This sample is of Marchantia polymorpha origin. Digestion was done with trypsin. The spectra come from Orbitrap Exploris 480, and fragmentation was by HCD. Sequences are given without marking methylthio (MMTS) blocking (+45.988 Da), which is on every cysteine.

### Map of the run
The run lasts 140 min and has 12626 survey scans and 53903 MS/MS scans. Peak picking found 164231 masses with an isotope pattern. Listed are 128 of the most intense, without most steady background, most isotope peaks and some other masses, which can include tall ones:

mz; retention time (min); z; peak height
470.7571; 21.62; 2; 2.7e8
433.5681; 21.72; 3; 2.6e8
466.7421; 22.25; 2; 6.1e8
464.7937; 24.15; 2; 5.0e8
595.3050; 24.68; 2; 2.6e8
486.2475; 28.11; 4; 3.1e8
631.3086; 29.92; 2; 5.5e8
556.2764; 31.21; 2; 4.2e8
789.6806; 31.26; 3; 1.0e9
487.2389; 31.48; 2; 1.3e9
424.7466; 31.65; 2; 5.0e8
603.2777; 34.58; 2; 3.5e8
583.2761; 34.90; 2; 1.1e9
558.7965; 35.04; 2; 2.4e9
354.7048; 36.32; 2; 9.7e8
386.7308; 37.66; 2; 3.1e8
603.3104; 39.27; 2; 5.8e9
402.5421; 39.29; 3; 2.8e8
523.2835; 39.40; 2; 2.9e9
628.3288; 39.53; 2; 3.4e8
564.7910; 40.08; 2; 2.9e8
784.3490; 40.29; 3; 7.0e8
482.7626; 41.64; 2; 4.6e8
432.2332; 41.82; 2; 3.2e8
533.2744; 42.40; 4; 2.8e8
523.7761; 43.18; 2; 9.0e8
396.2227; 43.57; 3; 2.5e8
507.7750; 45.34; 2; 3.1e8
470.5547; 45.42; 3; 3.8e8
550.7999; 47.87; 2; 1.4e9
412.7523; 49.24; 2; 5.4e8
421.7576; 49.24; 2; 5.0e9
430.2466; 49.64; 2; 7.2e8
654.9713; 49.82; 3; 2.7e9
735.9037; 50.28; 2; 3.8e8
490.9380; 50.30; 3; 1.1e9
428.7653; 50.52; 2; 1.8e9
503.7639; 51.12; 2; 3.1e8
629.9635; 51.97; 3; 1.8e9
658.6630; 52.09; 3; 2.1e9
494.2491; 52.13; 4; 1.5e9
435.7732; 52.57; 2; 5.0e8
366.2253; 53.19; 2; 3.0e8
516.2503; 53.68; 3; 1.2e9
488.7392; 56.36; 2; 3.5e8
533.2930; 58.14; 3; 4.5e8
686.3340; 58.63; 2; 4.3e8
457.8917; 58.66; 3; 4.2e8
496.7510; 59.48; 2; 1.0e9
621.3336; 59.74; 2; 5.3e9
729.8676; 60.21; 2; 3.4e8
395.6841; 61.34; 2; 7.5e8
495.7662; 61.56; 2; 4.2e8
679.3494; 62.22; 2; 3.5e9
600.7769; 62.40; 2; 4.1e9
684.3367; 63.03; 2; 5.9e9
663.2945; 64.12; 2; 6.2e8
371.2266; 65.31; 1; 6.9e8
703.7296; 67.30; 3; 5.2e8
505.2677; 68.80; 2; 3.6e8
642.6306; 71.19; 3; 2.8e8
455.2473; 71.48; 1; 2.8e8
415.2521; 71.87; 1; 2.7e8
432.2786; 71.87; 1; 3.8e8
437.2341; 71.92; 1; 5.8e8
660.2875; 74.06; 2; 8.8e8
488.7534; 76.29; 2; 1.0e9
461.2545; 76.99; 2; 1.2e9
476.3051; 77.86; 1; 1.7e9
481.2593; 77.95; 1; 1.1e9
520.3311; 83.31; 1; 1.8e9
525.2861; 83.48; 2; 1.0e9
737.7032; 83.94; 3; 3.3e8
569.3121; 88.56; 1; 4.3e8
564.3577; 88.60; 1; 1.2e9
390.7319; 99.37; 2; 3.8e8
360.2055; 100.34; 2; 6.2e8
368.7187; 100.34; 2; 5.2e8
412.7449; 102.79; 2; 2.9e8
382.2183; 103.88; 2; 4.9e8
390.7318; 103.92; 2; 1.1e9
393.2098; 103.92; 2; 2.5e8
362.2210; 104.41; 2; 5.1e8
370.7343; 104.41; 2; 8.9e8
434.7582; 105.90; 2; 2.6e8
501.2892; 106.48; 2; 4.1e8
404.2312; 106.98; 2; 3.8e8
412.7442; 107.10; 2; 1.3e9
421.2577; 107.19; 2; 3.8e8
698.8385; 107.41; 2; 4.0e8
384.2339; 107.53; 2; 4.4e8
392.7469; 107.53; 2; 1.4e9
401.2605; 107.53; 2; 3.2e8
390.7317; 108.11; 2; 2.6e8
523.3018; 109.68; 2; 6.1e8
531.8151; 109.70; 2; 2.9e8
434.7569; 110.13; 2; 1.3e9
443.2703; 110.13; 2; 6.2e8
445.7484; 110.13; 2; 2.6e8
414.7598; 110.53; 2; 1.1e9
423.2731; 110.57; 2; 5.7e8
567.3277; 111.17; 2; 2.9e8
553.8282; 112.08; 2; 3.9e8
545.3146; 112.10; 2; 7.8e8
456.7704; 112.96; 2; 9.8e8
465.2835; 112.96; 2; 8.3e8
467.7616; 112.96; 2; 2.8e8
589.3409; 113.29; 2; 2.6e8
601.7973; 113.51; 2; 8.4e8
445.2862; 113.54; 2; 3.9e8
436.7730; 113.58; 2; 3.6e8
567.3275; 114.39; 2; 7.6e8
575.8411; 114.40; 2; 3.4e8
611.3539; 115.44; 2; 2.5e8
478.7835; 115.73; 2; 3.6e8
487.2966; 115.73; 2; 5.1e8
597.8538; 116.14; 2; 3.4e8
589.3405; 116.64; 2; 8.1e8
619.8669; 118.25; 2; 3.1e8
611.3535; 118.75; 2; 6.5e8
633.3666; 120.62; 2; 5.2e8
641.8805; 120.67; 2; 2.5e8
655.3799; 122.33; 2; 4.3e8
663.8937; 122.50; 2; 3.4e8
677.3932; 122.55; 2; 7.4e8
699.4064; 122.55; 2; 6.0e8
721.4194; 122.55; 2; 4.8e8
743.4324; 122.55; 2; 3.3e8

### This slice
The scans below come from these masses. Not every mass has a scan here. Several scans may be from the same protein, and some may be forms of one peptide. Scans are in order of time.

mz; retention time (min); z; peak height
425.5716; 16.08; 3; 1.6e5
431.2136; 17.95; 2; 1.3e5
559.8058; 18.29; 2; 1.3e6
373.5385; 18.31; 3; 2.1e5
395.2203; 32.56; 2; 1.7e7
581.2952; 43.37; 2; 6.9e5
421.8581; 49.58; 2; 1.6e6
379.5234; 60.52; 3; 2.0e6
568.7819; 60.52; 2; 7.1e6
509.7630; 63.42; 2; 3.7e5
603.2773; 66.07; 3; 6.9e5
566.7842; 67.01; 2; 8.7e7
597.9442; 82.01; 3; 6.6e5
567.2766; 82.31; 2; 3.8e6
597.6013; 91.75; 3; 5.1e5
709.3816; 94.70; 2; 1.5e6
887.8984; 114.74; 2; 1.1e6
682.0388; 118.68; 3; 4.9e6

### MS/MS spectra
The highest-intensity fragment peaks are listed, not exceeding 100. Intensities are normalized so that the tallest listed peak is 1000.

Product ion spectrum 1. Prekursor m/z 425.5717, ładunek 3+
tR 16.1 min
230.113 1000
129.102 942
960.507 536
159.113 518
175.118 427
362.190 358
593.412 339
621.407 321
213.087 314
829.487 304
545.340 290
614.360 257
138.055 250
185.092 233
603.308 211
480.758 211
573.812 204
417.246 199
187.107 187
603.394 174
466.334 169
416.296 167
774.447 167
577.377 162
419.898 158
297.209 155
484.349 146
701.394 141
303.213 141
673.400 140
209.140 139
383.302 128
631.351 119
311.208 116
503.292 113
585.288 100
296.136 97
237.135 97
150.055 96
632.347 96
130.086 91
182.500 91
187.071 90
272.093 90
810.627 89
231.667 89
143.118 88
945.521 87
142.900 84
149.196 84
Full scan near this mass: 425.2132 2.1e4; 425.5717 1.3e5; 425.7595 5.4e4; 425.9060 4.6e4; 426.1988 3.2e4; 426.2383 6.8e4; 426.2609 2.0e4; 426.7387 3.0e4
Marked peaks: 175.118 y1 +R | 303.213 y2 +K | 416.296 y3 +L | 545.340 y4 +E | 673.400 y5 +Q | 774.447 y6 +T | 960.507 y8 +GE | 480.758 y8++ | 573.812 y10++ +SV | 585.288 b6-NH3 | 419.898 p-NH3+++
Possible peptides: {"KSVGETQELKR": "very strong, 99%"}
From: Dynamin-related protein 1E (Mp_4g10080, A0AAF6B8B5)

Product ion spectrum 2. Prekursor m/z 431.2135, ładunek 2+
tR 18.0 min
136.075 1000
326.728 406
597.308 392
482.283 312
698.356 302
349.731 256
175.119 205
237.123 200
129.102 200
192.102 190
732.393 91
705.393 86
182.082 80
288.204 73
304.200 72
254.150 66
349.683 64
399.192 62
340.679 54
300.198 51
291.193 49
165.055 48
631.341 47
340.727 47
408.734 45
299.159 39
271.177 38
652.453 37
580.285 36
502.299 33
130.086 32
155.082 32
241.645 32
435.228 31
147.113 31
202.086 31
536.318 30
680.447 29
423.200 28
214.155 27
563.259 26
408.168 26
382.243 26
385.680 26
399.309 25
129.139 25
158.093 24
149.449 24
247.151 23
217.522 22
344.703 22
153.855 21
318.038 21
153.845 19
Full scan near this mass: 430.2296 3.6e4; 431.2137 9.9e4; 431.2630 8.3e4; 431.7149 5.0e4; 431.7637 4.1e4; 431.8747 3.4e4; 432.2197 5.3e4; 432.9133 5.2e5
Marked peaks: 175.119 y1 +R | 288.204 y2 +L | 482.283 y4 +GH | 241.645 y4++ | 597.308 y5 +D | 299.159 y5++ | 698.356 y6 +T | 349.683 y6++ | 158.093 y1-NH3 | 271.177 y2-NH3 | 580.285 y5-NH3 | 340.679 y6-H2O++ | 237.123 a2 | 423.200 DGHL internal | 136.075 immonium Y
Possible peptides: {"YTDGHLR": "moderate, 75%", "YTDGHIR": "very weak, 15%"}
From: Dynamin-related protein 1E (Mp_4g10080, A0AAF6B8B5)

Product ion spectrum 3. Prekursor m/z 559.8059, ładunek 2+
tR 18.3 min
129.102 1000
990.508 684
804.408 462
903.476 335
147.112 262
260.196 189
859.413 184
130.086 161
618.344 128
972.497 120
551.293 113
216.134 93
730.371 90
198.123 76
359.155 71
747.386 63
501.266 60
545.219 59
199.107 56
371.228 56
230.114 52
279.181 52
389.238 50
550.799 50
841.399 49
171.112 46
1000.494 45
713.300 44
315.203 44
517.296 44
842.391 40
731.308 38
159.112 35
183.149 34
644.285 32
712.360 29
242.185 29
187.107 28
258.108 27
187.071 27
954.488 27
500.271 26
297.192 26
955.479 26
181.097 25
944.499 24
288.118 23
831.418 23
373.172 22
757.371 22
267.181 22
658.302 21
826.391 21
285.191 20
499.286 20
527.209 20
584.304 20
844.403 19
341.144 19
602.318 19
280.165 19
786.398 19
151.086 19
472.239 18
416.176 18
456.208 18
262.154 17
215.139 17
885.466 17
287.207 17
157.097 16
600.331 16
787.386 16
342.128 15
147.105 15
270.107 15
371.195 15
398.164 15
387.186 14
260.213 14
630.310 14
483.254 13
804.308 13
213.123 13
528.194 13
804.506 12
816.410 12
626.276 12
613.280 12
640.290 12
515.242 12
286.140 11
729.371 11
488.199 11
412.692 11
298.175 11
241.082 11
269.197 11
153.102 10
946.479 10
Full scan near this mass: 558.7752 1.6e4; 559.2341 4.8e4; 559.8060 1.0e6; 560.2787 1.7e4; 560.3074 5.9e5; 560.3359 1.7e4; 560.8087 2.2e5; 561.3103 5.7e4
Against scan 1, this peptide measures about 156.10 Da lighter. Shifted by that mass: scan 1's y2 to 147.112 (y1 here), y3 to 260.196 (y2 here), y4 to 389.238 (y3 here), y5 to 517.296 (y4 here), y6 to 618.344 (y5 here).
Marked peaks: 147.112 y1 +K | 260.196 y2 +L | 389.238 y3 +E | 517.296 y4 +Q | 618.344 y5 +T | 747.386 y6 +E | 804.408 y7 +G | 903.476 y8 +V | 990.508 y9 +S | 216.134 b2 +KS | 315.203 b3 +V | 501.266 b5 +GE | 602.318 b6 +T | 730.371 b7 +Q | 859.413 b8 +E | 972.497 b9 +L | 129.102 y1-H2O | 130.086 y1-NH3 | 242.185 y2-H2O | 371.228 y3-H2O | 499.286 y4-H2O | 500.271 y4-NH3 | 600.331 y5-H2O | 729.371 y6-H2O | 786.398 y7-H2O | 787.386 y7-NH3 | 885.466 y8-H2O | 198.123 b2-H2O | 199.107 b2-NH3 | 297.192 b3-H2O | 298.175 b3-NH3 | 483.254 b5-H2O | 584.304 b6-H2O | 712.360 b7-H2O | 841.399 b8-H2O | 842.391 b8-NH3 | 954.488 b9-H2O | 955.479 b9-NH3 | 287.207 a3 | 831.418 a8 | 944.499 a9 | 550.799 p-H2O++ | 551.293 p-NH3++ | 157.097 VG internal | 159.112 SV-CO internal | 187.071 GE internal | 187.107 SV internal | 230.114 TQ internal | 258.108 QE internal | 270.107 GET-H2O internal | 286.140 VGE internal | 288.118 GET internal | 341.144 ETQ-H2O internal | 359.155 ETQ internal | 373.172 SVGE internal | 387.186 VGET internal | 416.176 GETQ internal | 472.239 TQEL internal | 488.199 ETQE internal
Possible peptides: {"KSVGETQELK": "very strong, 99%"}
From: Dynamin-related protein 1E (Mp_4g10080, A0AAF6B8B5)

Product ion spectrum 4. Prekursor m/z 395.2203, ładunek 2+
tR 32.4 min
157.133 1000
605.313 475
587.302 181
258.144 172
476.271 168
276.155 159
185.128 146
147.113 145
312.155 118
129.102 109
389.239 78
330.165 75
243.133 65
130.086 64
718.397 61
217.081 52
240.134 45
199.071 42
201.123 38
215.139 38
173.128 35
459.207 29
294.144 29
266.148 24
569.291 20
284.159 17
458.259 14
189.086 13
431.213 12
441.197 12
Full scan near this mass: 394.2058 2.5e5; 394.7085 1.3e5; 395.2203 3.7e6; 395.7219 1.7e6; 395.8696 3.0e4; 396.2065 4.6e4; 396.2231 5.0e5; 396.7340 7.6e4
Marked peaks: 147.113 y1 +K | 276.155 y2 +E | 389.239 y3 +L | 476.271 y4 +S | 605.313 y5 +E | 718.397 y6 +I | 185.128 b2 +AI | 129.102 y1-H2O | 130.086 y1-NH3 | 258.144 y2-H2O | 458.259 y4-H2O | 587.302 y5-H2O | 157.133 a2 | 173.128 SL-CO internal | 189.086 ES-CO internal | 199.071 ES-H2O internal | 201.123 SL internal | 215.139 IE-CO internal | 217.081 ES internal | 243.133 IE internal | 312.155 IES-H2O internal | 330.165 IES internal | 459.207 ESLE internal
Possible peptides: {"AIESLEK": "very strong, 99%"}
From: Dynamin-related protein 1E (Mp_4g10080, A0AAF6B8B5)

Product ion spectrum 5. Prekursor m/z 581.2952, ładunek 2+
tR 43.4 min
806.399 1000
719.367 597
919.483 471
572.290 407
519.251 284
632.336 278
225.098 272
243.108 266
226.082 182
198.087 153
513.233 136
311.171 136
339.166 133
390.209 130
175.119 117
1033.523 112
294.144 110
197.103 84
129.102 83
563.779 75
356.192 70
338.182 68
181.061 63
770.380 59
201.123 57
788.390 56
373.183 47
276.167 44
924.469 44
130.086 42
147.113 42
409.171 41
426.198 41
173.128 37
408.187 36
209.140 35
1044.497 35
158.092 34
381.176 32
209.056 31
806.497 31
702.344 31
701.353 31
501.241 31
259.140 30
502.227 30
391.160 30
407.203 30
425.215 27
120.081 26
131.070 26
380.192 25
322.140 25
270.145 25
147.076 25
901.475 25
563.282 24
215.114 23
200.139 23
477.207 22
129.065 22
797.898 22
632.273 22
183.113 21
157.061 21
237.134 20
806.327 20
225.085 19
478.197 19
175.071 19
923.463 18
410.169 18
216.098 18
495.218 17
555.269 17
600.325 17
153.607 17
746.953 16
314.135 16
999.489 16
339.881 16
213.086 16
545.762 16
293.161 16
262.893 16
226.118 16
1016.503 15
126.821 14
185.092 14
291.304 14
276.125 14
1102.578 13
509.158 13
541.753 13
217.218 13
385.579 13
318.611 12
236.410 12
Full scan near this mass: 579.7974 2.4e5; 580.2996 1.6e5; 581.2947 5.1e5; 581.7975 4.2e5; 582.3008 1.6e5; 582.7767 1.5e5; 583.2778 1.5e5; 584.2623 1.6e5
Marked peaks: 175.119 y1 +R | 276.167 y2 +T | 390.209 y3 +N | 519.251 y4 +E | 632.336 y5 +I | 719.367 y6 +S | 806.399 y7 +S | 919.483 y8 +L | 1033.523 y9 +N | 243.108 b2 +QN | 356.192 b3 +L | 158.092 y1-NH3 | 259.140 y2-NH3 | 373.183 y3-NH3 | 501.241 y4-H2O | 502.227 y4-NH3 | 701.353 y6-H2O | 702.344 y6-NH3 | 788.390 y7-H2O | 901.475 y8-H2O | 1016.503 y9-NH3 | 225.098 b2-H2O | 226.082 b2-NH3 | 338.182 b3-H2O | 339.166 b3-NH3 | 425.215 b4-H2O | 426.198 b4-NH3 | 513.233 b5-NH3 | 215.114 a2 | 572.290 p-H2O++ | 147.076 SS-CO internal | 157.061 SS-H2O internal | 173.128 LS-CO internal | 175.071 SS internal | 183.113 LS-H2O internal | 198.087 NT-H2O internal | 201.123 LS internal | 216.098 NT internal
Possible peptides: {"QNLSSIENTR": "very strong, 99%"}
From: Protein TIC 214 (tic214, A0A2Z6DTA6)

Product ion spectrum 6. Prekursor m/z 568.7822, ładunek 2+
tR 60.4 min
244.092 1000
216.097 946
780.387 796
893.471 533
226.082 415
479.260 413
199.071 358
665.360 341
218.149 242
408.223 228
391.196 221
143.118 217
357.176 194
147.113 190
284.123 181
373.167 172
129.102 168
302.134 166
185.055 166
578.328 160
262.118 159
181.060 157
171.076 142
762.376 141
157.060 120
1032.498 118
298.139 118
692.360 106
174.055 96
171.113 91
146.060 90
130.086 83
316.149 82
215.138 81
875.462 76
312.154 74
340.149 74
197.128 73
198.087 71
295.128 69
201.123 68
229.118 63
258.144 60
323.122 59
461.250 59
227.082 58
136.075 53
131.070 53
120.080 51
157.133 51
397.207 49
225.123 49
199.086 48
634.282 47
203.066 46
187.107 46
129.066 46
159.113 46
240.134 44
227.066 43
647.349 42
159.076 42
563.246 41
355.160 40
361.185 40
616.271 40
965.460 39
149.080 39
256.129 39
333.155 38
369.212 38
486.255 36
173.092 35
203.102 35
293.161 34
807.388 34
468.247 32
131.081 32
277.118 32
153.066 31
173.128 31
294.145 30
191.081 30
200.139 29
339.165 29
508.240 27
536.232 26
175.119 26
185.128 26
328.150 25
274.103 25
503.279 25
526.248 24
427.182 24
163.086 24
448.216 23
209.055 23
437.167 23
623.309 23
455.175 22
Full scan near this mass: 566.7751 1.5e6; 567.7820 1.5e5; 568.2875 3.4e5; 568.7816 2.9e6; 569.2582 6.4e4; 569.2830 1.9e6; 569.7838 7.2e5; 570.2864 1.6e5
Marked peaks: 147.113 y1 +K | 218.149 y2 +A | 408.223 y3 +W(kyn) | 479.260 y4 +A | 578.328 y5 +V | 665.360 y6 +S | 780.387 y7 +D | 893.471 y8 +I | 244.092 b2 +NE | 357.176 b3 +I | 129.102 y1-H2O | 130.086 y1-NH3 | 200.139 y2-H2O | 201.123 y2-NH3 | 391.196 y3-NH3 | 461.250 y4-H2O | 647.349 y6-H2O | 762.376 y7-H2O | 875.462 y8-H2O | 226.082 b2-H2O | 227.066 b2-NH3 | 339.165 b3-H2O | 340.149 b3-NH3 | 455.175 b4-NH3 | 216.097 a2 | 143.118 VA-CO internal | 159.113 SV-CO internal | 171.113 VA internal | 185.055 DS-H2O internal | 187.107 SV internal | 203.066 DS internal | 229.118 ID internal | 240.134 SVA-H2O internal | 258.144 SVA internal | 262.118 AW(kyn) internal | 284.123 DSV-H2O internal | 298.139 IDS-H2O internal | 302.134 DSV internal | 316.149 IDS internal | 333.155 AW(kyn)A internal | 361.185 VAW(kyn) internal | 448.216 SVAW(kyn) internal
Possible peptides: {"NEIDSVAW(kyn)AK": "strong, 90%"}
From: Dynamin-related protein 1E (Mp_4g10080, A0AAF6B8B5)

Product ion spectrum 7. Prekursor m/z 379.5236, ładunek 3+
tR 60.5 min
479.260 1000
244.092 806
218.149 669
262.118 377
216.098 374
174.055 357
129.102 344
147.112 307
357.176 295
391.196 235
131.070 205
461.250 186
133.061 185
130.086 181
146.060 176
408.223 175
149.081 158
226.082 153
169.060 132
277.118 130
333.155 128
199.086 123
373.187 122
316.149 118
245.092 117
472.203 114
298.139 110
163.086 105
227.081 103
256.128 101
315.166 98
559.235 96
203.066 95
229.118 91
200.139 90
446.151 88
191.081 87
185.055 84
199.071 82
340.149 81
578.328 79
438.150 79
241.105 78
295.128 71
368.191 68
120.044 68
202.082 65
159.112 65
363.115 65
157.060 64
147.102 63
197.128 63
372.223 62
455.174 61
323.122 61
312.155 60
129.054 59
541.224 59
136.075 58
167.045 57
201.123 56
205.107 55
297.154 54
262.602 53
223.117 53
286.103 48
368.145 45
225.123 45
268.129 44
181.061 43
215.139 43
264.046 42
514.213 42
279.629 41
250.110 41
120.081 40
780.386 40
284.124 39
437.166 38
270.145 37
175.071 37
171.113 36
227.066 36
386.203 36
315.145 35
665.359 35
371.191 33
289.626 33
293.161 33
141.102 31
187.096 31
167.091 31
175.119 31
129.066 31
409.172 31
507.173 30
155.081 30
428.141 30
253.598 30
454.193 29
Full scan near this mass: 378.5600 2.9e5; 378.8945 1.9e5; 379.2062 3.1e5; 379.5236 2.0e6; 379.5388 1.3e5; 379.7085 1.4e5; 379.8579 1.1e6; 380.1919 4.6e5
The same neutral mass as scan 6, at another charge and at about the same time. The peaks in common include scan 6's b3, y1, y2, y3, y4, y5, y6 and y7.
Marked peaks: 147.112 y1 +K | 218.149 y2 +A | 408.223 y3 +W(kyn) | 479.260 y4 +A | 578.328 y5 +V | 665.359 y6 +S | 780.386 y7 +D | 244.092 b2 +NE | 357.176 b3 +I | 472.203 b4 +D | 559.235 b5 +S | 129.102 y1-H2O | 130.086 y1-NH3 | 200.139 y2-H2O | 201.123 y2-NH3 | 391.196 y3-NH3 | 461.250 y4-H2O | 226.082 b2-H2O | 227.066 b2-NH3 | 340.149 b3-NH3 | 454.193 b4-H2O | 455.174 b4-NH3 | 541.224 b5-H2O | 216.098 a2 | 171.113 VA internal | 175.071 DS-CO internal | 185.055 DS-H2O internal | 203.066 DS internal | 229.118 ID internal | 262.118 AW(kyn) internal | 298.139 IDS-H2O internal | 316.149 IDS internal | 333.155 AW(kyn)A internal
Possible peptides: {"NEIDSVAW(kyn)AK": "strong, 90%"}
From: Dynamin-related protein 1E (Mp_4g10080, A0AAF6B8B5)

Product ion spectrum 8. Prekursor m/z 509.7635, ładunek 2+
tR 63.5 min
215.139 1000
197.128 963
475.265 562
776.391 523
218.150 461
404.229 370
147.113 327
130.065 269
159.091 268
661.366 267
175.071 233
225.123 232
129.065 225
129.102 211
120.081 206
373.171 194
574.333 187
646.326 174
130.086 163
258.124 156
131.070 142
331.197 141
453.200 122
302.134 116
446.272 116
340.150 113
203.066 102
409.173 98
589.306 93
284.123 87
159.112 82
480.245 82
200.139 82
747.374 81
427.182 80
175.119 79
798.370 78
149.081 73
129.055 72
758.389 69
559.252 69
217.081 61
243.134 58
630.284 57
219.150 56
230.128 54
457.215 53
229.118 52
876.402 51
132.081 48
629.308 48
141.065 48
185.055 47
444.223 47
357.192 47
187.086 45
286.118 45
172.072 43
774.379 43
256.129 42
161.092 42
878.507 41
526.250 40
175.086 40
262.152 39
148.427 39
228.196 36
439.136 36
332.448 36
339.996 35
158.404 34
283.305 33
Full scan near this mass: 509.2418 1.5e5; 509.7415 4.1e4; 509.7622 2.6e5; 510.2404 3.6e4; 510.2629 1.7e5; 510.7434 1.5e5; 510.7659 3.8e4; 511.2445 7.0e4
Marked peaks: 147.113 y1 +K | 218.150 y2 +A | 404.229 y3 +W | 475.265 y4 +A | 574.333 y5 +V | 661.366 y6 +S | 776.391 y7 +D | 243.134 b2 +EI | 129.102 y1-H2O | 130.086 y1-NH3 | 200.139 y2-H2O | 758.389 y7-H2O | 225.123 b2-H2O | 340.150 b3-H2O | 427.182 b4-H2O | 526.250 b5-H2O | 215.139 a2 | 175.071 DS-CO internal | 185.055 DS-H2O internal | 203.066 DS internal | 229.118 ID internal | 230.128 AW-CO internal | 258.124 AW internal | 284.123 DSV-H2O internal | 302.134 DSV internal | 357.192 VAW internal | 373.171 DSVA internal | 444.223 SVAW internal | 159.091 immonium W
Possible peptides: {"EIDSVAWAK": "very strong, 99%"}
From: Dynamin-related protein 1E (Mp_4g10080, A0AAF6B8B5)

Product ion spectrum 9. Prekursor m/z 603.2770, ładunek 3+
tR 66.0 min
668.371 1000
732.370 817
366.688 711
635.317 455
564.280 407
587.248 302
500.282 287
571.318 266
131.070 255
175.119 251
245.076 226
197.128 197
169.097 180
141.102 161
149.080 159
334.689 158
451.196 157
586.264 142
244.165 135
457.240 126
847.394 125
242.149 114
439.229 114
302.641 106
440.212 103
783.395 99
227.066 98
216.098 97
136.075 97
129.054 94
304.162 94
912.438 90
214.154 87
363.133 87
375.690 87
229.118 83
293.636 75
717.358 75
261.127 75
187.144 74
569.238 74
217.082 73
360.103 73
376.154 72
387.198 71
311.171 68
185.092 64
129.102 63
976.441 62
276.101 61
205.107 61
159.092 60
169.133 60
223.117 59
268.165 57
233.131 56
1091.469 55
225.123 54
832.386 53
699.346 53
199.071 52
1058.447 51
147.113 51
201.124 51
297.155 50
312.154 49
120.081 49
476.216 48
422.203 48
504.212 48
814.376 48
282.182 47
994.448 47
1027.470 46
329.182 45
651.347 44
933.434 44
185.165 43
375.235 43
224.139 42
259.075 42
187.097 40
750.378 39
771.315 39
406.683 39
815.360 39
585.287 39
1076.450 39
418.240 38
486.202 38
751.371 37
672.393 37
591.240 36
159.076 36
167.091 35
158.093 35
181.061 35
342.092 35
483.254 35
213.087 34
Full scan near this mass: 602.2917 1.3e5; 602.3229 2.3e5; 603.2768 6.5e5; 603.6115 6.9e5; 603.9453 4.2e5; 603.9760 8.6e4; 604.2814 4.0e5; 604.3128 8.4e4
Marked peaks: 175.119 y1 +R | 304.162 y2 +E | 451.196 y3 +M(ox) | 564.280 y4 +L | 635.317 y5 +A | 732.370 y6 +P | 366.688 y6++ | 847.394 y7 +D | 976.441 y8 +E | 1091.469 y9 +D | 242.149 b2 +QL | 329.182 b3 +S | 457.240 b4 +Q | 717.358 b6 +M(ox)L | 832.386 b7 +D | 1076.450 b9 +ED | 158.093 y1-NH3 | 387.198 y3-CH4SO | 500.282 y4-CH4SO | 571.318 y5-CH4SO | 668.371 y6-CH4SO | 334.689 y6-CH4SO++ | 783.395 y7-CH4SO | 912.438 y8-CH4SO | 1027.470 y9-CH4SO | 224.139 b2-H2O | 225.123 b2-NH3 | 311.171 b3-H2O | 312.154 b3-NH3 | 439.229 b4-H2O | 440.212 b4-NH3 | 586.264 b5-H2O | 587.248 b5-NH3 | 699.346 b6-H2O | 814.376 b7-H2O | 815.360 b7-NH3 | 1058.447 b9-H2O | 214.154 a2 | 141.102 PA-CO internal | 169.097 PA internal | 185.092 DP-CO internal | 201.124 LS internal | 213.087 DP internal | 216.098 SQ internal | 217.082 DE-CO internal | 227.066 DE-H2O internal | 229.118 LD internal | 233.131 M(ox)L-CO internal | 245.076 DE internal | 261.127 M(ox)L internal | 276.101 QM(ox) internal | 282.182 PAL internal | 342.092 DED-H2O internal | 360.103 DED internal | 363.133 SQM(ox) internal | 376.154 M(ox)LD internal | 476.216 LSQM(ox) internal | 504.212 QM(ox)LD internal
Possible peptides: {"QLSQM(ox)LDEDPALM(ox)ER": "very strong, 99%"}
From: Dynamin-related protein 1E (Mp_4g10080, A0AAF6B8B5)

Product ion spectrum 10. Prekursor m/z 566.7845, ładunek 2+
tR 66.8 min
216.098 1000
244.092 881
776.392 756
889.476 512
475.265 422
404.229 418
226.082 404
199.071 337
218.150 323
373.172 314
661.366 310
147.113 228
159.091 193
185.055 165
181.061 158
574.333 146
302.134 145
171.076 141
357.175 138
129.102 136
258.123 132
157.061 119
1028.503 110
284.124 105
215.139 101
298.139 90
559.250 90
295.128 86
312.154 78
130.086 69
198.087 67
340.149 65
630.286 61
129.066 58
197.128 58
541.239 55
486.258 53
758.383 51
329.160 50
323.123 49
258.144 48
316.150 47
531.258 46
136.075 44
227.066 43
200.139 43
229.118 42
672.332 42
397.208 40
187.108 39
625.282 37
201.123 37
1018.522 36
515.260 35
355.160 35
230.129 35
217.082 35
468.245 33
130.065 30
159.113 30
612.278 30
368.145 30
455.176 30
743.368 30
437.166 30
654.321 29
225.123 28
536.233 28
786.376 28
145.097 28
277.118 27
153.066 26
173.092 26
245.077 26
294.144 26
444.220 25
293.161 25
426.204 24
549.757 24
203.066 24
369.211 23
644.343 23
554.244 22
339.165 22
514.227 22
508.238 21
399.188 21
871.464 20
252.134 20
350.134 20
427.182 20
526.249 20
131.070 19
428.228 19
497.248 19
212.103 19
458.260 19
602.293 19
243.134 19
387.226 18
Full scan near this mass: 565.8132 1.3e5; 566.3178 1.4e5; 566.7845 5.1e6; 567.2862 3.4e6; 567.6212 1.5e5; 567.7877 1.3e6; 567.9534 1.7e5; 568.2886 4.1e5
Against scan 7, this peptide measures about 3.99 Da lighter. Recurring here: that scan's b2, b3, y1 and y2. Shifted by that mass: that scan's y3 to 404.229, y4 to 475.265, y5 to 574.333, y6 to 661.366, y7 to 776.392.
Marked peaks: 147.113 y1 +K | 218.150 y2 +A | 404.229 y3 +W | 475.265 y4 +A | 574.333 y5 +V | 661.366 y6 +S | 776.392 y7 +D | 889.476 y8 +I | 1018.522 y9 +E | 244.092 b2 +NE | 357.175 b3 +I | 129.102 y1-H2O | 130.086 y1-NH3 | 200.139 y2-H2O | 201.123 y2-NH3 | 644.343 y6-NH3 | 758.383 y7-H2O | 871.464 y8-H2O | 226.082 b2-H2O | 227.066 b2-NH3 | 339.165 b3-H2O | 340.149 b3-NH3 | 455.176 b4-NH3 | 216.098 a2 | 159.113 SV-CO internal | 185.055 DS-H2O internal | 187.108 SV internal | 203.066 DS internal | 215.139 EI-CO internal | 225.123 EI-H2O internal | 229.118 ID internal | 230.129 AW-CO internal | 243.134 EI internal | 258.123 AW internal | 258.144 SVA internal | 284.124 DSV-H2O internal | 298.139 IDS-H2O internal | 302.134 DSV internal | 316.150 IDS internal | 329.160 AWA internal | 373.172 DSVA internal | 428.228 VAWA internal | 444.220 SVAW internal | 159.091 immonium W
Possible peptides: {"NEIDSVAWAK": "very strong, 99%"}
From: Dynamin-related protein 1E (Mp_4g10080, A0AAF6B8B5)

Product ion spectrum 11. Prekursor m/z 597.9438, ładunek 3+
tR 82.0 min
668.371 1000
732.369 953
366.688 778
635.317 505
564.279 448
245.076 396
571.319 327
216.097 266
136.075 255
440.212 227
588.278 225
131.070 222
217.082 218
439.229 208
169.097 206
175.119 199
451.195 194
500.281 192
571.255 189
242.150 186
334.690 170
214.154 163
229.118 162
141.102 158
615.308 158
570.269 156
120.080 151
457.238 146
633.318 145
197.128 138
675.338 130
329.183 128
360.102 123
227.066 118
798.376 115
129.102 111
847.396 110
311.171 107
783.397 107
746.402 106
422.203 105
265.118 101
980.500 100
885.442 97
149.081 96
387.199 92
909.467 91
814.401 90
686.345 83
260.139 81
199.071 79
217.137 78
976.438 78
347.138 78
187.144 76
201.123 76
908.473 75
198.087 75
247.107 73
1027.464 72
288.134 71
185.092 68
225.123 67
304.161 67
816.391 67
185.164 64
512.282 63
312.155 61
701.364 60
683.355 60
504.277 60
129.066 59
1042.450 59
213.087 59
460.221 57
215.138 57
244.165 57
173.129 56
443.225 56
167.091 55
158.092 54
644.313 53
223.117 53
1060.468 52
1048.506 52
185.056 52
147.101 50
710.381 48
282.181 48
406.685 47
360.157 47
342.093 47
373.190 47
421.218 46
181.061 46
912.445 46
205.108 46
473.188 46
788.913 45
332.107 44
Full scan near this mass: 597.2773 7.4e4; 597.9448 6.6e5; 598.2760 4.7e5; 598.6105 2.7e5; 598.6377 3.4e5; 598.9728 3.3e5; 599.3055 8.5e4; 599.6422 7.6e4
Against scan 9, the neutral mass is about 16.00 Da lighter. Shared peaks include scan 9's y2, y3, y4, y5, y6, y6++, y7 and y8. Shifted by that mass: that scan's b6 to 701.364, b7 to 816.391, b9 to 1060.468.
Marked peaks: 175.119 y1 +R | 304.161 y2 +E | 451.195 y3 +M(ox) | 564.279 y4 +L | 635.317 y5 +A | 732.369 y6 +P | 366.688 y6++ | 847.396 y7 +D | 976.438 y8 +E | 242.150 b2 +QL | 329.183 b3 +S | 457.238 b4 +Q | 588.278 b5 +M | 701.364 b6 +L | 816.391 b7 +D | 1060.468 b9 +ED | 158.092 y1-NH3 | 387.199 y3-CH4SO | 500.281 y4-CH4SO | 571.319 y5-CH4SO | 668.371 y6-CH4SO | 334.690 y6-CH4SO++ | 783.397 y7-CH4SO | 912.445 y8-CH4SO | 1027.464 y9-CH4SO | 225.123 b2-NH3 | 311.171 b3-H2O | 312.155 b3-NH3 | 439.229 b4-H2O | 440.212 b4-NH3 | 570.269 b5-H2O | 571.255 b5-NH3 | 683.355 b6-H2O | 798.376 b7-H2O | 1042.450 b9-H2O | 214.154 a2 | 141.102 PA-CO internal | 169.097 PA internal | 173.129 LS-CO internal | 185.092 DP-CO internal | 198.087 SQ-H2O internal | 201.123 LS internal | 213.087 DP internal | 216.097 SQ internal | 217.082 DE-CO internal | 227.066 DE-H2O internal | 229.118 LD internal | 245.076 DE internal | 282.181 PAL internal | 342.093 DED-H2O internal | 347.138 SQM internal | 360.102 DED internal | 360.157 MLD internal | 373.190 QML internal | 460.221 LSQM internal | 473.188 LDED internal
Possible peptides: {"QLSQMLDEDPALM(ox)ER": "very strong, 99%"}
From: Dynamin-related protein 1E (Mp_4g10080, A0AAF6B8B5)
Probably mixed in: RVETEAQAYLESEIR/3 at m/z 598.64, with 504.277 y4 | 615.308 b5 | 633.318 y5 | 686.345 b6 | 746.402 y6 | 814.401 b7 | 885.442 b8 | 909.467 y7 | 980.500 y8 | 1048.506 b9

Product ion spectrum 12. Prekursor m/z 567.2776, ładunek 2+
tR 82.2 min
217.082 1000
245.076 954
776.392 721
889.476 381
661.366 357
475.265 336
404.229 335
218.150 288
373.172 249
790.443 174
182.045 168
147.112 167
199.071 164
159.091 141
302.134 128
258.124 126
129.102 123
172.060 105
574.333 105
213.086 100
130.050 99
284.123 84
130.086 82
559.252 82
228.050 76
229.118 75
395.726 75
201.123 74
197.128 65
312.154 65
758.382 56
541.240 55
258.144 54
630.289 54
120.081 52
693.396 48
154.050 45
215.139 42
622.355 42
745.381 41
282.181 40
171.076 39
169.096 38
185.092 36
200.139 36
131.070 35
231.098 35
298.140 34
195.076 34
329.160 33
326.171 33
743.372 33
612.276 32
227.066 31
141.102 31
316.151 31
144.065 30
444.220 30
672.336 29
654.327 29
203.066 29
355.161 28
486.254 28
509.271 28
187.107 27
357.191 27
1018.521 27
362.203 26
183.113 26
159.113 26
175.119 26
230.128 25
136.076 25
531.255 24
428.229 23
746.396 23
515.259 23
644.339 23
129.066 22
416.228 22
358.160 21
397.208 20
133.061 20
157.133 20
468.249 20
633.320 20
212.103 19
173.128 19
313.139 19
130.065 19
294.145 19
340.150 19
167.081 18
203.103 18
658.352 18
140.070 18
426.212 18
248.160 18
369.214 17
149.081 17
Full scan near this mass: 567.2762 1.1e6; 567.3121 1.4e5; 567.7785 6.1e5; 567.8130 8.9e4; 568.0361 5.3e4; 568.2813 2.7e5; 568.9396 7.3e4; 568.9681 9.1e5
Against scan 10, this peptide measures about 0.99 Da heavier. Shared peaks include scan 10's y2, y3, y4, y5, y6, y7, y8 and y9. Moved by the same mass: scan 10's b2 to 245.076, b3 to 358.160.
Marked peaks: 147.112 y1 +K | 218.150 y2 +A | 404.229 y3 +W | 475.265 y4 +A | 574.333 y5 +V | 661.366 y6 +S | 776.392 y7 +D | 889.476 y8 +I | 1018.521 y9 +E | 245.076 b2 +N(deam)E | 358.160 b3 +I | 129.102 y1-H2O | 130.086 y1-NH3 | 200.139 y2-H2O | 201.123 y2-NH3 | 644.339 y6-NH3 | 758.382 y7-H2O | 227.066 b2-H2O | 228.050 b2-NH3 | 340.150 b3-H2O | 217.082 a2 | 159.113 SV-CO internal | 169.096 SV-H2O internal | 187.107 SV internal | 203.066 DS internal | 229.118 ID internal | 230.128 AW-CO internal | 258.124 AW internal | 258.144 SVA internal | 284.123 DSV-H2O internal | 298.140 IDS-H2O internal | 302.134 DSV internal | 316.151 IDS internal | 329.160 AWA internal | 357.191 VAW internal | 373.172 DSVA internal | 428.229 VAWA internal | 159.091 immonium W
Possible peptides: {"N(deam)EIDSVAWAK": "very strong, 98%"}
From: Dynamin-related protein 1E (Mp_4g10080, A0AAF6B8B5)

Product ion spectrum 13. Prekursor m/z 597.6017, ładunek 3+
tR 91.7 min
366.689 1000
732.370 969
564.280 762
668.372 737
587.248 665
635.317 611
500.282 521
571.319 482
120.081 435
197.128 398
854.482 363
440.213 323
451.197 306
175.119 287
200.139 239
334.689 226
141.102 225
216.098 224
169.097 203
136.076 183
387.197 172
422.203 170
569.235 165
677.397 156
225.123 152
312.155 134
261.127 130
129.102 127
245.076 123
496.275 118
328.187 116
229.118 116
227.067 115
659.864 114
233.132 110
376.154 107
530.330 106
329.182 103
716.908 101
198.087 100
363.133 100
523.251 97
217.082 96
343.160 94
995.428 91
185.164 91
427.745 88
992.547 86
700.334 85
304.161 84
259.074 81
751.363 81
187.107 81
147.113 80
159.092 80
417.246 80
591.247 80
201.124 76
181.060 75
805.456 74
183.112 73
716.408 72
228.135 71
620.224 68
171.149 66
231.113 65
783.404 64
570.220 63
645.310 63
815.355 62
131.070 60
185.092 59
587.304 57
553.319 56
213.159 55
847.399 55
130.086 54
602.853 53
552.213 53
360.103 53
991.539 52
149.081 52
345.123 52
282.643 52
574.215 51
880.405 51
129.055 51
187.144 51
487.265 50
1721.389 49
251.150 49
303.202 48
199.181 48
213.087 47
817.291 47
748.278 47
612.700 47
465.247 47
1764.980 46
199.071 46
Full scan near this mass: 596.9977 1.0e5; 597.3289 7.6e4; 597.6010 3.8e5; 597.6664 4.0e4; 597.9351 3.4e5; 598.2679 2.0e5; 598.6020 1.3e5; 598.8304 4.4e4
Relative to scan 11, the neutral mass is about 1.03 Da lighter. Recurring here: that scan's y1, y2, y3, y4, y5, y6, y6++ and y7. Moved by the same mass: that scan's b5 to 587.248, b6 to 700.334, b7 to 815.355.
Marked peaks: 175.119 y1 +R | 304.161 y2 +E | 451.197 y3 +M(ox) | 564.280 y4 +L | 282.643 y4++ | 635.317 y5 +A | 732.370 y6 +P | 366.689 y6++ | 847.399 y7 +D | 225.123 b2 +(pyro)-QL | 312.155 b3 +S | 440.213 b4 +Q | 587.248 b5 +M(ox) | 700.334 b6 +L | 815.355 b7 +D | 387.197 y3-CH4SO | 500.282 y4-CH4SO | 571.319 y5-CH4SO | 668.372 y6-CH4SO | 334.689 y6-CH4SO++ | 783.404 y7-CH4SO | 422.203 b4-H2O | 523.251 b5-CH4SO | 569.235 b5-H2O | 570.220 b5-NH3 | 751.363 b7-CH4SO | 880.405 b8-CH4SO | 995.428 b9-CH4SO | 197.128 a2 | 141.102 PA-CO internal | 169.097 PA internal | 183.112 LS-H2O internal | 185.092 DP-CO internal | 198.087 SQ-H2O internal | 201.124 LS internal | 213.087 DP internal | 216.098 SQ internal | 217.082 DE-CO internal | 227.067 DE-H2O internal | 229.118 LD internal | 233.132 M(ox)L-CO internal | 245.076 DE internal | 261.127 M(ox)L internal | 329.182 LSQ internal | 345.123 SQM(ox)-H2O internal | 360.103 DED internal | 363.133 SQM(ox) internal | 376.154 M(ox)LD internal
Possible peptides: {"(pyro)-QLSQM(ox)LDEDPALM(ox)ER": "very strong, 99%"}
From: Dynamin-related protein 1E (Mp_4g10080, A0AAF6B8B5)

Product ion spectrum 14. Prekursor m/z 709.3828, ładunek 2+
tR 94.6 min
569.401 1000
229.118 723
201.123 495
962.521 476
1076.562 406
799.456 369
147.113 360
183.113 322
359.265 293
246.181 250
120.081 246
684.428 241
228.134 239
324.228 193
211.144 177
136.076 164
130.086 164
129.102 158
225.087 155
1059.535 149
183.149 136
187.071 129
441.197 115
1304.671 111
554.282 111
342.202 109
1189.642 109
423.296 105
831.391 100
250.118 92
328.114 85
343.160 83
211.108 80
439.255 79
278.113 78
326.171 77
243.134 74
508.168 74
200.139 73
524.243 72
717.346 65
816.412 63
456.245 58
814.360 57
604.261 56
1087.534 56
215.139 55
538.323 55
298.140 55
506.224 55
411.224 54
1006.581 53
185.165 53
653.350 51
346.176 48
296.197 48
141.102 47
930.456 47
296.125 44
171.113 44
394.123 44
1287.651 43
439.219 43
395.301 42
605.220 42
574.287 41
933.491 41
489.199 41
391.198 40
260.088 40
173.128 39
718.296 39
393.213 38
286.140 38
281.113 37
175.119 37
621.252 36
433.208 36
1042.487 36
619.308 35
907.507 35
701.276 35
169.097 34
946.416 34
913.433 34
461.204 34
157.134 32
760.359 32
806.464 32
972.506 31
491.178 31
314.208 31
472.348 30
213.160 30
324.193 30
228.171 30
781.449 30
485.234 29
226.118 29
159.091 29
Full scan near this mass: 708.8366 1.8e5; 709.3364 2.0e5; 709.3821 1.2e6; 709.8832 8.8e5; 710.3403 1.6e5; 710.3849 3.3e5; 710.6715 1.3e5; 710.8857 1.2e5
Marked peaks: 147.113 y1 +K | 246.181 y2 +V | 359.265 y3 +L | 472.348 y4 +I | 569.401 y5 +P | 684.428 y6 +D | 799.456 y7 +D | 962.521 y8 +Y | 1076.562 y9 +N | 1189.642 y10 +L | 1304.671 y11 +D | 229.118 b2 +LD | 342.202 b3 +L | 456.245 b4 +N | 619.308 b5 +Y | 946.416 b8 +DDP | 129.102 y1-H2O | 130.086 y1-NH3 | 228.171 y2-H2O | 781.449 y7-H2O | 1059.535 y9-NH3 | 1287.651 y11-NH3 | 211.108 b2-H2O | 324.193 b3-H2O | 439.219 b4-NH3 | 201.123 a2 | 314.208 a3 | 183.149 PI-CO internal | 185.165 LV-CO internal | 200.139 LN-CO internal | 211.144 PI internal | 213.160 LV internal | 228.134 LN internal | 250.118 NY-CO internal | 278.113 NY internal | 324.228 PIL internal | 326.171 DPI internal | 328.114 DDP internal | 343.160 DLN internal | 391.198 LNY internal | 394.123 YDD internal | 423.296 PILV internal | 439.255 DPIL internal | 441.197 DDPI internal | 491.178 YDDP internal | 506.224 DLNY internal | 508.168 NYDD internal | 136.076 immonium Y
Possible peptides: {"LDLNYDDPILVK": "very strong, 99%"}
From: Protein TIC 214 (tic214, A0A2Z6DTA6)

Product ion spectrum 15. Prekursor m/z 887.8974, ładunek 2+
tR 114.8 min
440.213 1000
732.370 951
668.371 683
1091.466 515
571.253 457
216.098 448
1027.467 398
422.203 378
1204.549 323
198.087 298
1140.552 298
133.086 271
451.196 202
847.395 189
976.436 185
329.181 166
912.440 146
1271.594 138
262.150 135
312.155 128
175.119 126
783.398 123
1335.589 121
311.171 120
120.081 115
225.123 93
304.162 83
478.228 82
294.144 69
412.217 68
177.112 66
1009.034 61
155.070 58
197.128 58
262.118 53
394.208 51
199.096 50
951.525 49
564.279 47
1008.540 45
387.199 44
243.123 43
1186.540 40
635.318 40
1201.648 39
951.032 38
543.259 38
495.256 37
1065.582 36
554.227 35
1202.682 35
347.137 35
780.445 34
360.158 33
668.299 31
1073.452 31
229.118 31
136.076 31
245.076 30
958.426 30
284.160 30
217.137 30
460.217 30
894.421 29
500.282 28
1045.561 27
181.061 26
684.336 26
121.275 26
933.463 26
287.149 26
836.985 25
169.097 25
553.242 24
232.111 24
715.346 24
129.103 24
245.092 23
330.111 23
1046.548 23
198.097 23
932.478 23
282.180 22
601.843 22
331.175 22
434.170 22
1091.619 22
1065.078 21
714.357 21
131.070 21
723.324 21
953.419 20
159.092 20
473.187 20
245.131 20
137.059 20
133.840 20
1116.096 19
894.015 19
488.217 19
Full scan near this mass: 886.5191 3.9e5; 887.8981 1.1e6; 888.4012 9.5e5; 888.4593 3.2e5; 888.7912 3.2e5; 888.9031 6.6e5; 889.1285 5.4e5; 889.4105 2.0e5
Against scan 13, this peptide measures about 16.00 Da lighter. Recurring here: scan 13's b4, y1, y2, y3, y4, y5, y6 and y7. Moved by the same mass: that scan's b5 to 571.253, b6 to 684.336.
Marked peaks: 175.119 y1 +R | 304.162 y2 +E | 451.196 y3 +M(ox) | 564.279 y4 +L | 635.318 y5 +A | 732.370 y6 +P | 847.395 y7 +D | 976.436 y8 +E | 1091.466 y9 +D | 1204.549 y10 +L | 1335.589 y11 +M | 668.299 y11++ | 225.123 b2 +(pyro)-QL | 312.155 b3 +S | 440.213 b4 +Q | 571.253 b5 +M | 684.336 b6 +L | 387.199 y3-CH4SO | 434.170 y3-NH3 | 500.282 y4-CH4SO | 668.371 y6-CH4SO | 714.357 y6-H2O | 715.346 y6-NH3 | 783.398 y7-CH4SO | 912.440 y8-CH4SO | 958.426 y8-H2O | 1027.467 y9-CH4SO | 1073.452 y9-H2O | 1140.552 y10-CH4SO | 1186.540 y10-H2O | 1271.594 y11-CH4SO | 723.324 y12-H2O++ | 294.144 b3-H2O | 422.203 b4-H2O | 553.242 b5-H2O | 554.227 b5-NH3 | 197.128 a2 | 284.160 a3 | 412.217 a4 | 543.259 a5 | 169.097 PA internal | 198.087 SQ-H2O internal | 216.098 SQ internal | 217.137 ML-CO internal | 229.118 LD internal | 245.076 DE internal | 245.131 ML internal | 282.180 PAL internal | 311.171 LSQ-H2O internal | 329.181 LSQ internal | 347.137 SQM internal | 360.158 MLD internal | 473.187 LDED internal | 488.217 QMLD internal
Possible peptides: {"(pyro)-QLSQMLDEDPALM(ox)ER": "very strong, 99%"}
From: Dynamin-related protein 1E (Mp_4g10080, A0AAF6B8B5)

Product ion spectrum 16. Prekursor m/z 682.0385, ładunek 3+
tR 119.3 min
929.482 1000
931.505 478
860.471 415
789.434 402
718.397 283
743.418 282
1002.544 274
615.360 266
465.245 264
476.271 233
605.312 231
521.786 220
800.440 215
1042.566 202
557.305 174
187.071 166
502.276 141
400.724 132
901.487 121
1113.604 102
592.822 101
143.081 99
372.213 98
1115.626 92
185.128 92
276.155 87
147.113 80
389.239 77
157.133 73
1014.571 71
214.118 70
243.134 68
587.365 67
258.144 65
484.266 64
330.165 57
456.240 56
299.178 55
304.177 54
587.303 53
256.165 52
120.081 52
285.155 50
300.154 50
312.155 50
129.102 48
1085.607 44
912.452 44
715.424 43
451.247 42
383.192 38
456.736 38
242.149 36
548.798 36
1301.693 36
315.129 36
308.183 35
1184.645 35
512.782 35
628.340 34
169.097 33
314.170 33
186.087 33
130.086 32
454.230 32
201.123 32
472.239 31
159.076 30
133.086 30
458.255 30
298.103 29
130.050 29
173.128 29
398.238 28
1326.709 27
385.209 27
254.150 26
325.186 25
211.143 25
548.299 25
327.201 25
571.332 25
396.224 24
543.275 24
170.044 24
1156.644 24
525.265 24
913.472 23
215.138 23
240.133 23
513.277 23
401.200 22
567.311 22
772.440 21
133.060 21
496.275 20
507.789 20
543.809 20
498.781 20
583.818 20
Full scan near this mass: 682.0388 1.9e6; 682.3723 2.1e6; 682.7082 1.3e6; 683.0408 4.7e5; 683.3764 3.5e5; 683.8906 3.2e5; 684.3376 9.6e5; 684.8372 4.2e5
Compared with scan 4, this peptide measures about 1254.67 Da heavier. Recurring here: scan 4's y1, y2, y3, y4, y5 and y6.
Marked peaks: 147.113 y1 +K | 276.155 y2 +E | 389.239 y3 +L | 476.271 y4 +S | 605.312 y5 +E | 718.397 y6 +I | 789.434 y7 +A | 860.471 y8 +A | 931.505 y9 +A | 1002.544 y10 +A | 1115.626 y11 +L | 1301.693 y13 +GE | 304.177 b2 +RF | 502.276 b4 +PT | 615.360 b5 +L | 308.183 b5++ | 743.418 b6 +Q | 372.213 b6++ | 800.440 b7 +G | 400.724 b7++ | 929.482 b8 +E | 465.245 b8++ | 1042.566 b9 +L | 521.786 b9++ | 1113.604 b10 +A | 557.305 b10++ | 1184.645 b11 +A | 592.822 b11++ | 628.340 b12++ +A | 1326.709 b13 +A | 129.102 y1-H2O | 130.086 y1-NH3 | 258.144 y2-H2O | 458.255 y4-H2O | 587.303 y5-H2O | 484.266 b4-H2O | 299.178 b5-H2O++ | 912.452 b8-NH3 | 456.240 b8-H2O++ | 456.736 b8-NH3++ | 512.782 b9-H2O++ | 513.277 b9-NH3++ | 548.299 b10-H2O++ | 583.818 b11-H2O++ | 587.365 a5 | 715.424 a6 | 772.440 a7 | 901.487 a8 | 1014.571 a9 | 1085.607 a10 | 1156.644 a11 | 143.081 AA internal | 157.133 LA-CO internal | 159.076 GE-CO internal | 173.128 SL-CO internal | 185.128 LA internal | 186.087 QG internal | 187.071 GE internal | 201.123 SL internal | 214.118 AAA internal | 215.138 TL internal | 242.149 LQ internal | 243.134 EL internal | 256.165 LAA internal | 285.155 AAAA internal | 300.154 GEL internal | 312.155 IES-H2O internal | 314.170 ELA internal | 315.129 QGE internal | 327.201 LAAA internal | 330.165 IES internal | 385.209 ELAA internal | 401.200 AIES internal | 120.081 immonium F
Possible peptides: {"RFPTLQGELAAAAIESLEK": "very strong, 99%"}
From: Dynamin-related protein 1E (Mp_4g10080, A0AAF6B8B5)

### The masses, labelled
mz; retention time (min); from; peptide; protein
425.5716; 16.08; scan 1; KSVGETQELKR; Dynamin-related protein 1E (A0AAF6B8B5)
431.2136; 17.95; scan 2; YTDGHLR (I or L uncertain); Dynamin-related protein 1E (A0AAF6B8B5)
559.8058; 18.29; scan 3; KSVGETQELK; Dynamin-related protein 1E (A0AAF6B8B5)
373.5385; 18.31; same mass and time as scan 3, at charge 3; KSVGETQELK; Dynamin-related protein 1E (A0AAF6B8B5)
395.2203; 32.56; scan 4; AIESLEK; Dynamin-related protein 1E (A0AAF6B8B5)
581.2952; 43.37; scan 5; QNLSSIENTR; tic214
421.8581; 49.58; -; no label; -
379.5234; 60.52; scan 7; NEIDSVAW(kyn)AK; Dynamin-related protein 1E (A0AAF6B8B5)
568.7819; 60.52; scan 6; NEIDSVAW(kyn)AK; Dynamin-related protein 1E (A0AAF6B8B5)
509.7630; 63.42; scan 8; EIDSVAWAK; Dynamin-related protein 1E (A0AAF6B8B5)
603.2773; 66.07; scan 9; QLSQM(ox)LDEDPALM(ox)ER; Dynamin-related protein 1E (A0AAF6B8B5)
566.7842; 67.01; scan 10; NEIDSVAWAK; Dynamin-related protein 1E (A0AAF6B8B5)
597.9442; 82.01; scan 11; QLSQMLDEDPALM(ox)ER; Dynamin-related protein 1E (A0AAF6B8B5)
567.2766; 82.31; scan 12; N(deam)EIDSVAWAK; Dynamin-related protein 1E (A0AAF6B8B5)
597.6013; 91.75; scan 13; (pyro)-QLSQM(ox)LDEDPALM(ox)ER; Dynamin-related protein 1E (A0AAF6B8B5)
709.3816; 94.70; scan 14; LDLNYDDPILVK; tic214
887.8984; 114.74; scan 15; (pyro)-QLSQMLDEDPALM(ox)ER; Dynamin-related protein 1E (A0AAF6B8B5)
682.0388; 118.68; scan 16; RFPTLQGELAAAAIESLEK; Dynamin-related protein 1E (A0AAF6B8B5)

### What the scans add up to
- Scans 1, 2, 3, 4, 6, 7, 8, 9, 10, 11, 12, 13, 15 and 16: 8 peptides of Dynamin-related protein 1E (Mp_4g10080, A0AAF6B8B5). These scans cover residues 438-466, 512-518, 570-584 and 600-609 of its 646 residues.
- Scans 5 and 14: 2 peptides of Protein TIC 214 (tic214, A0A2Z6DTA6). These scans cover residues 498-507 and 834-845 of its 1063 residues.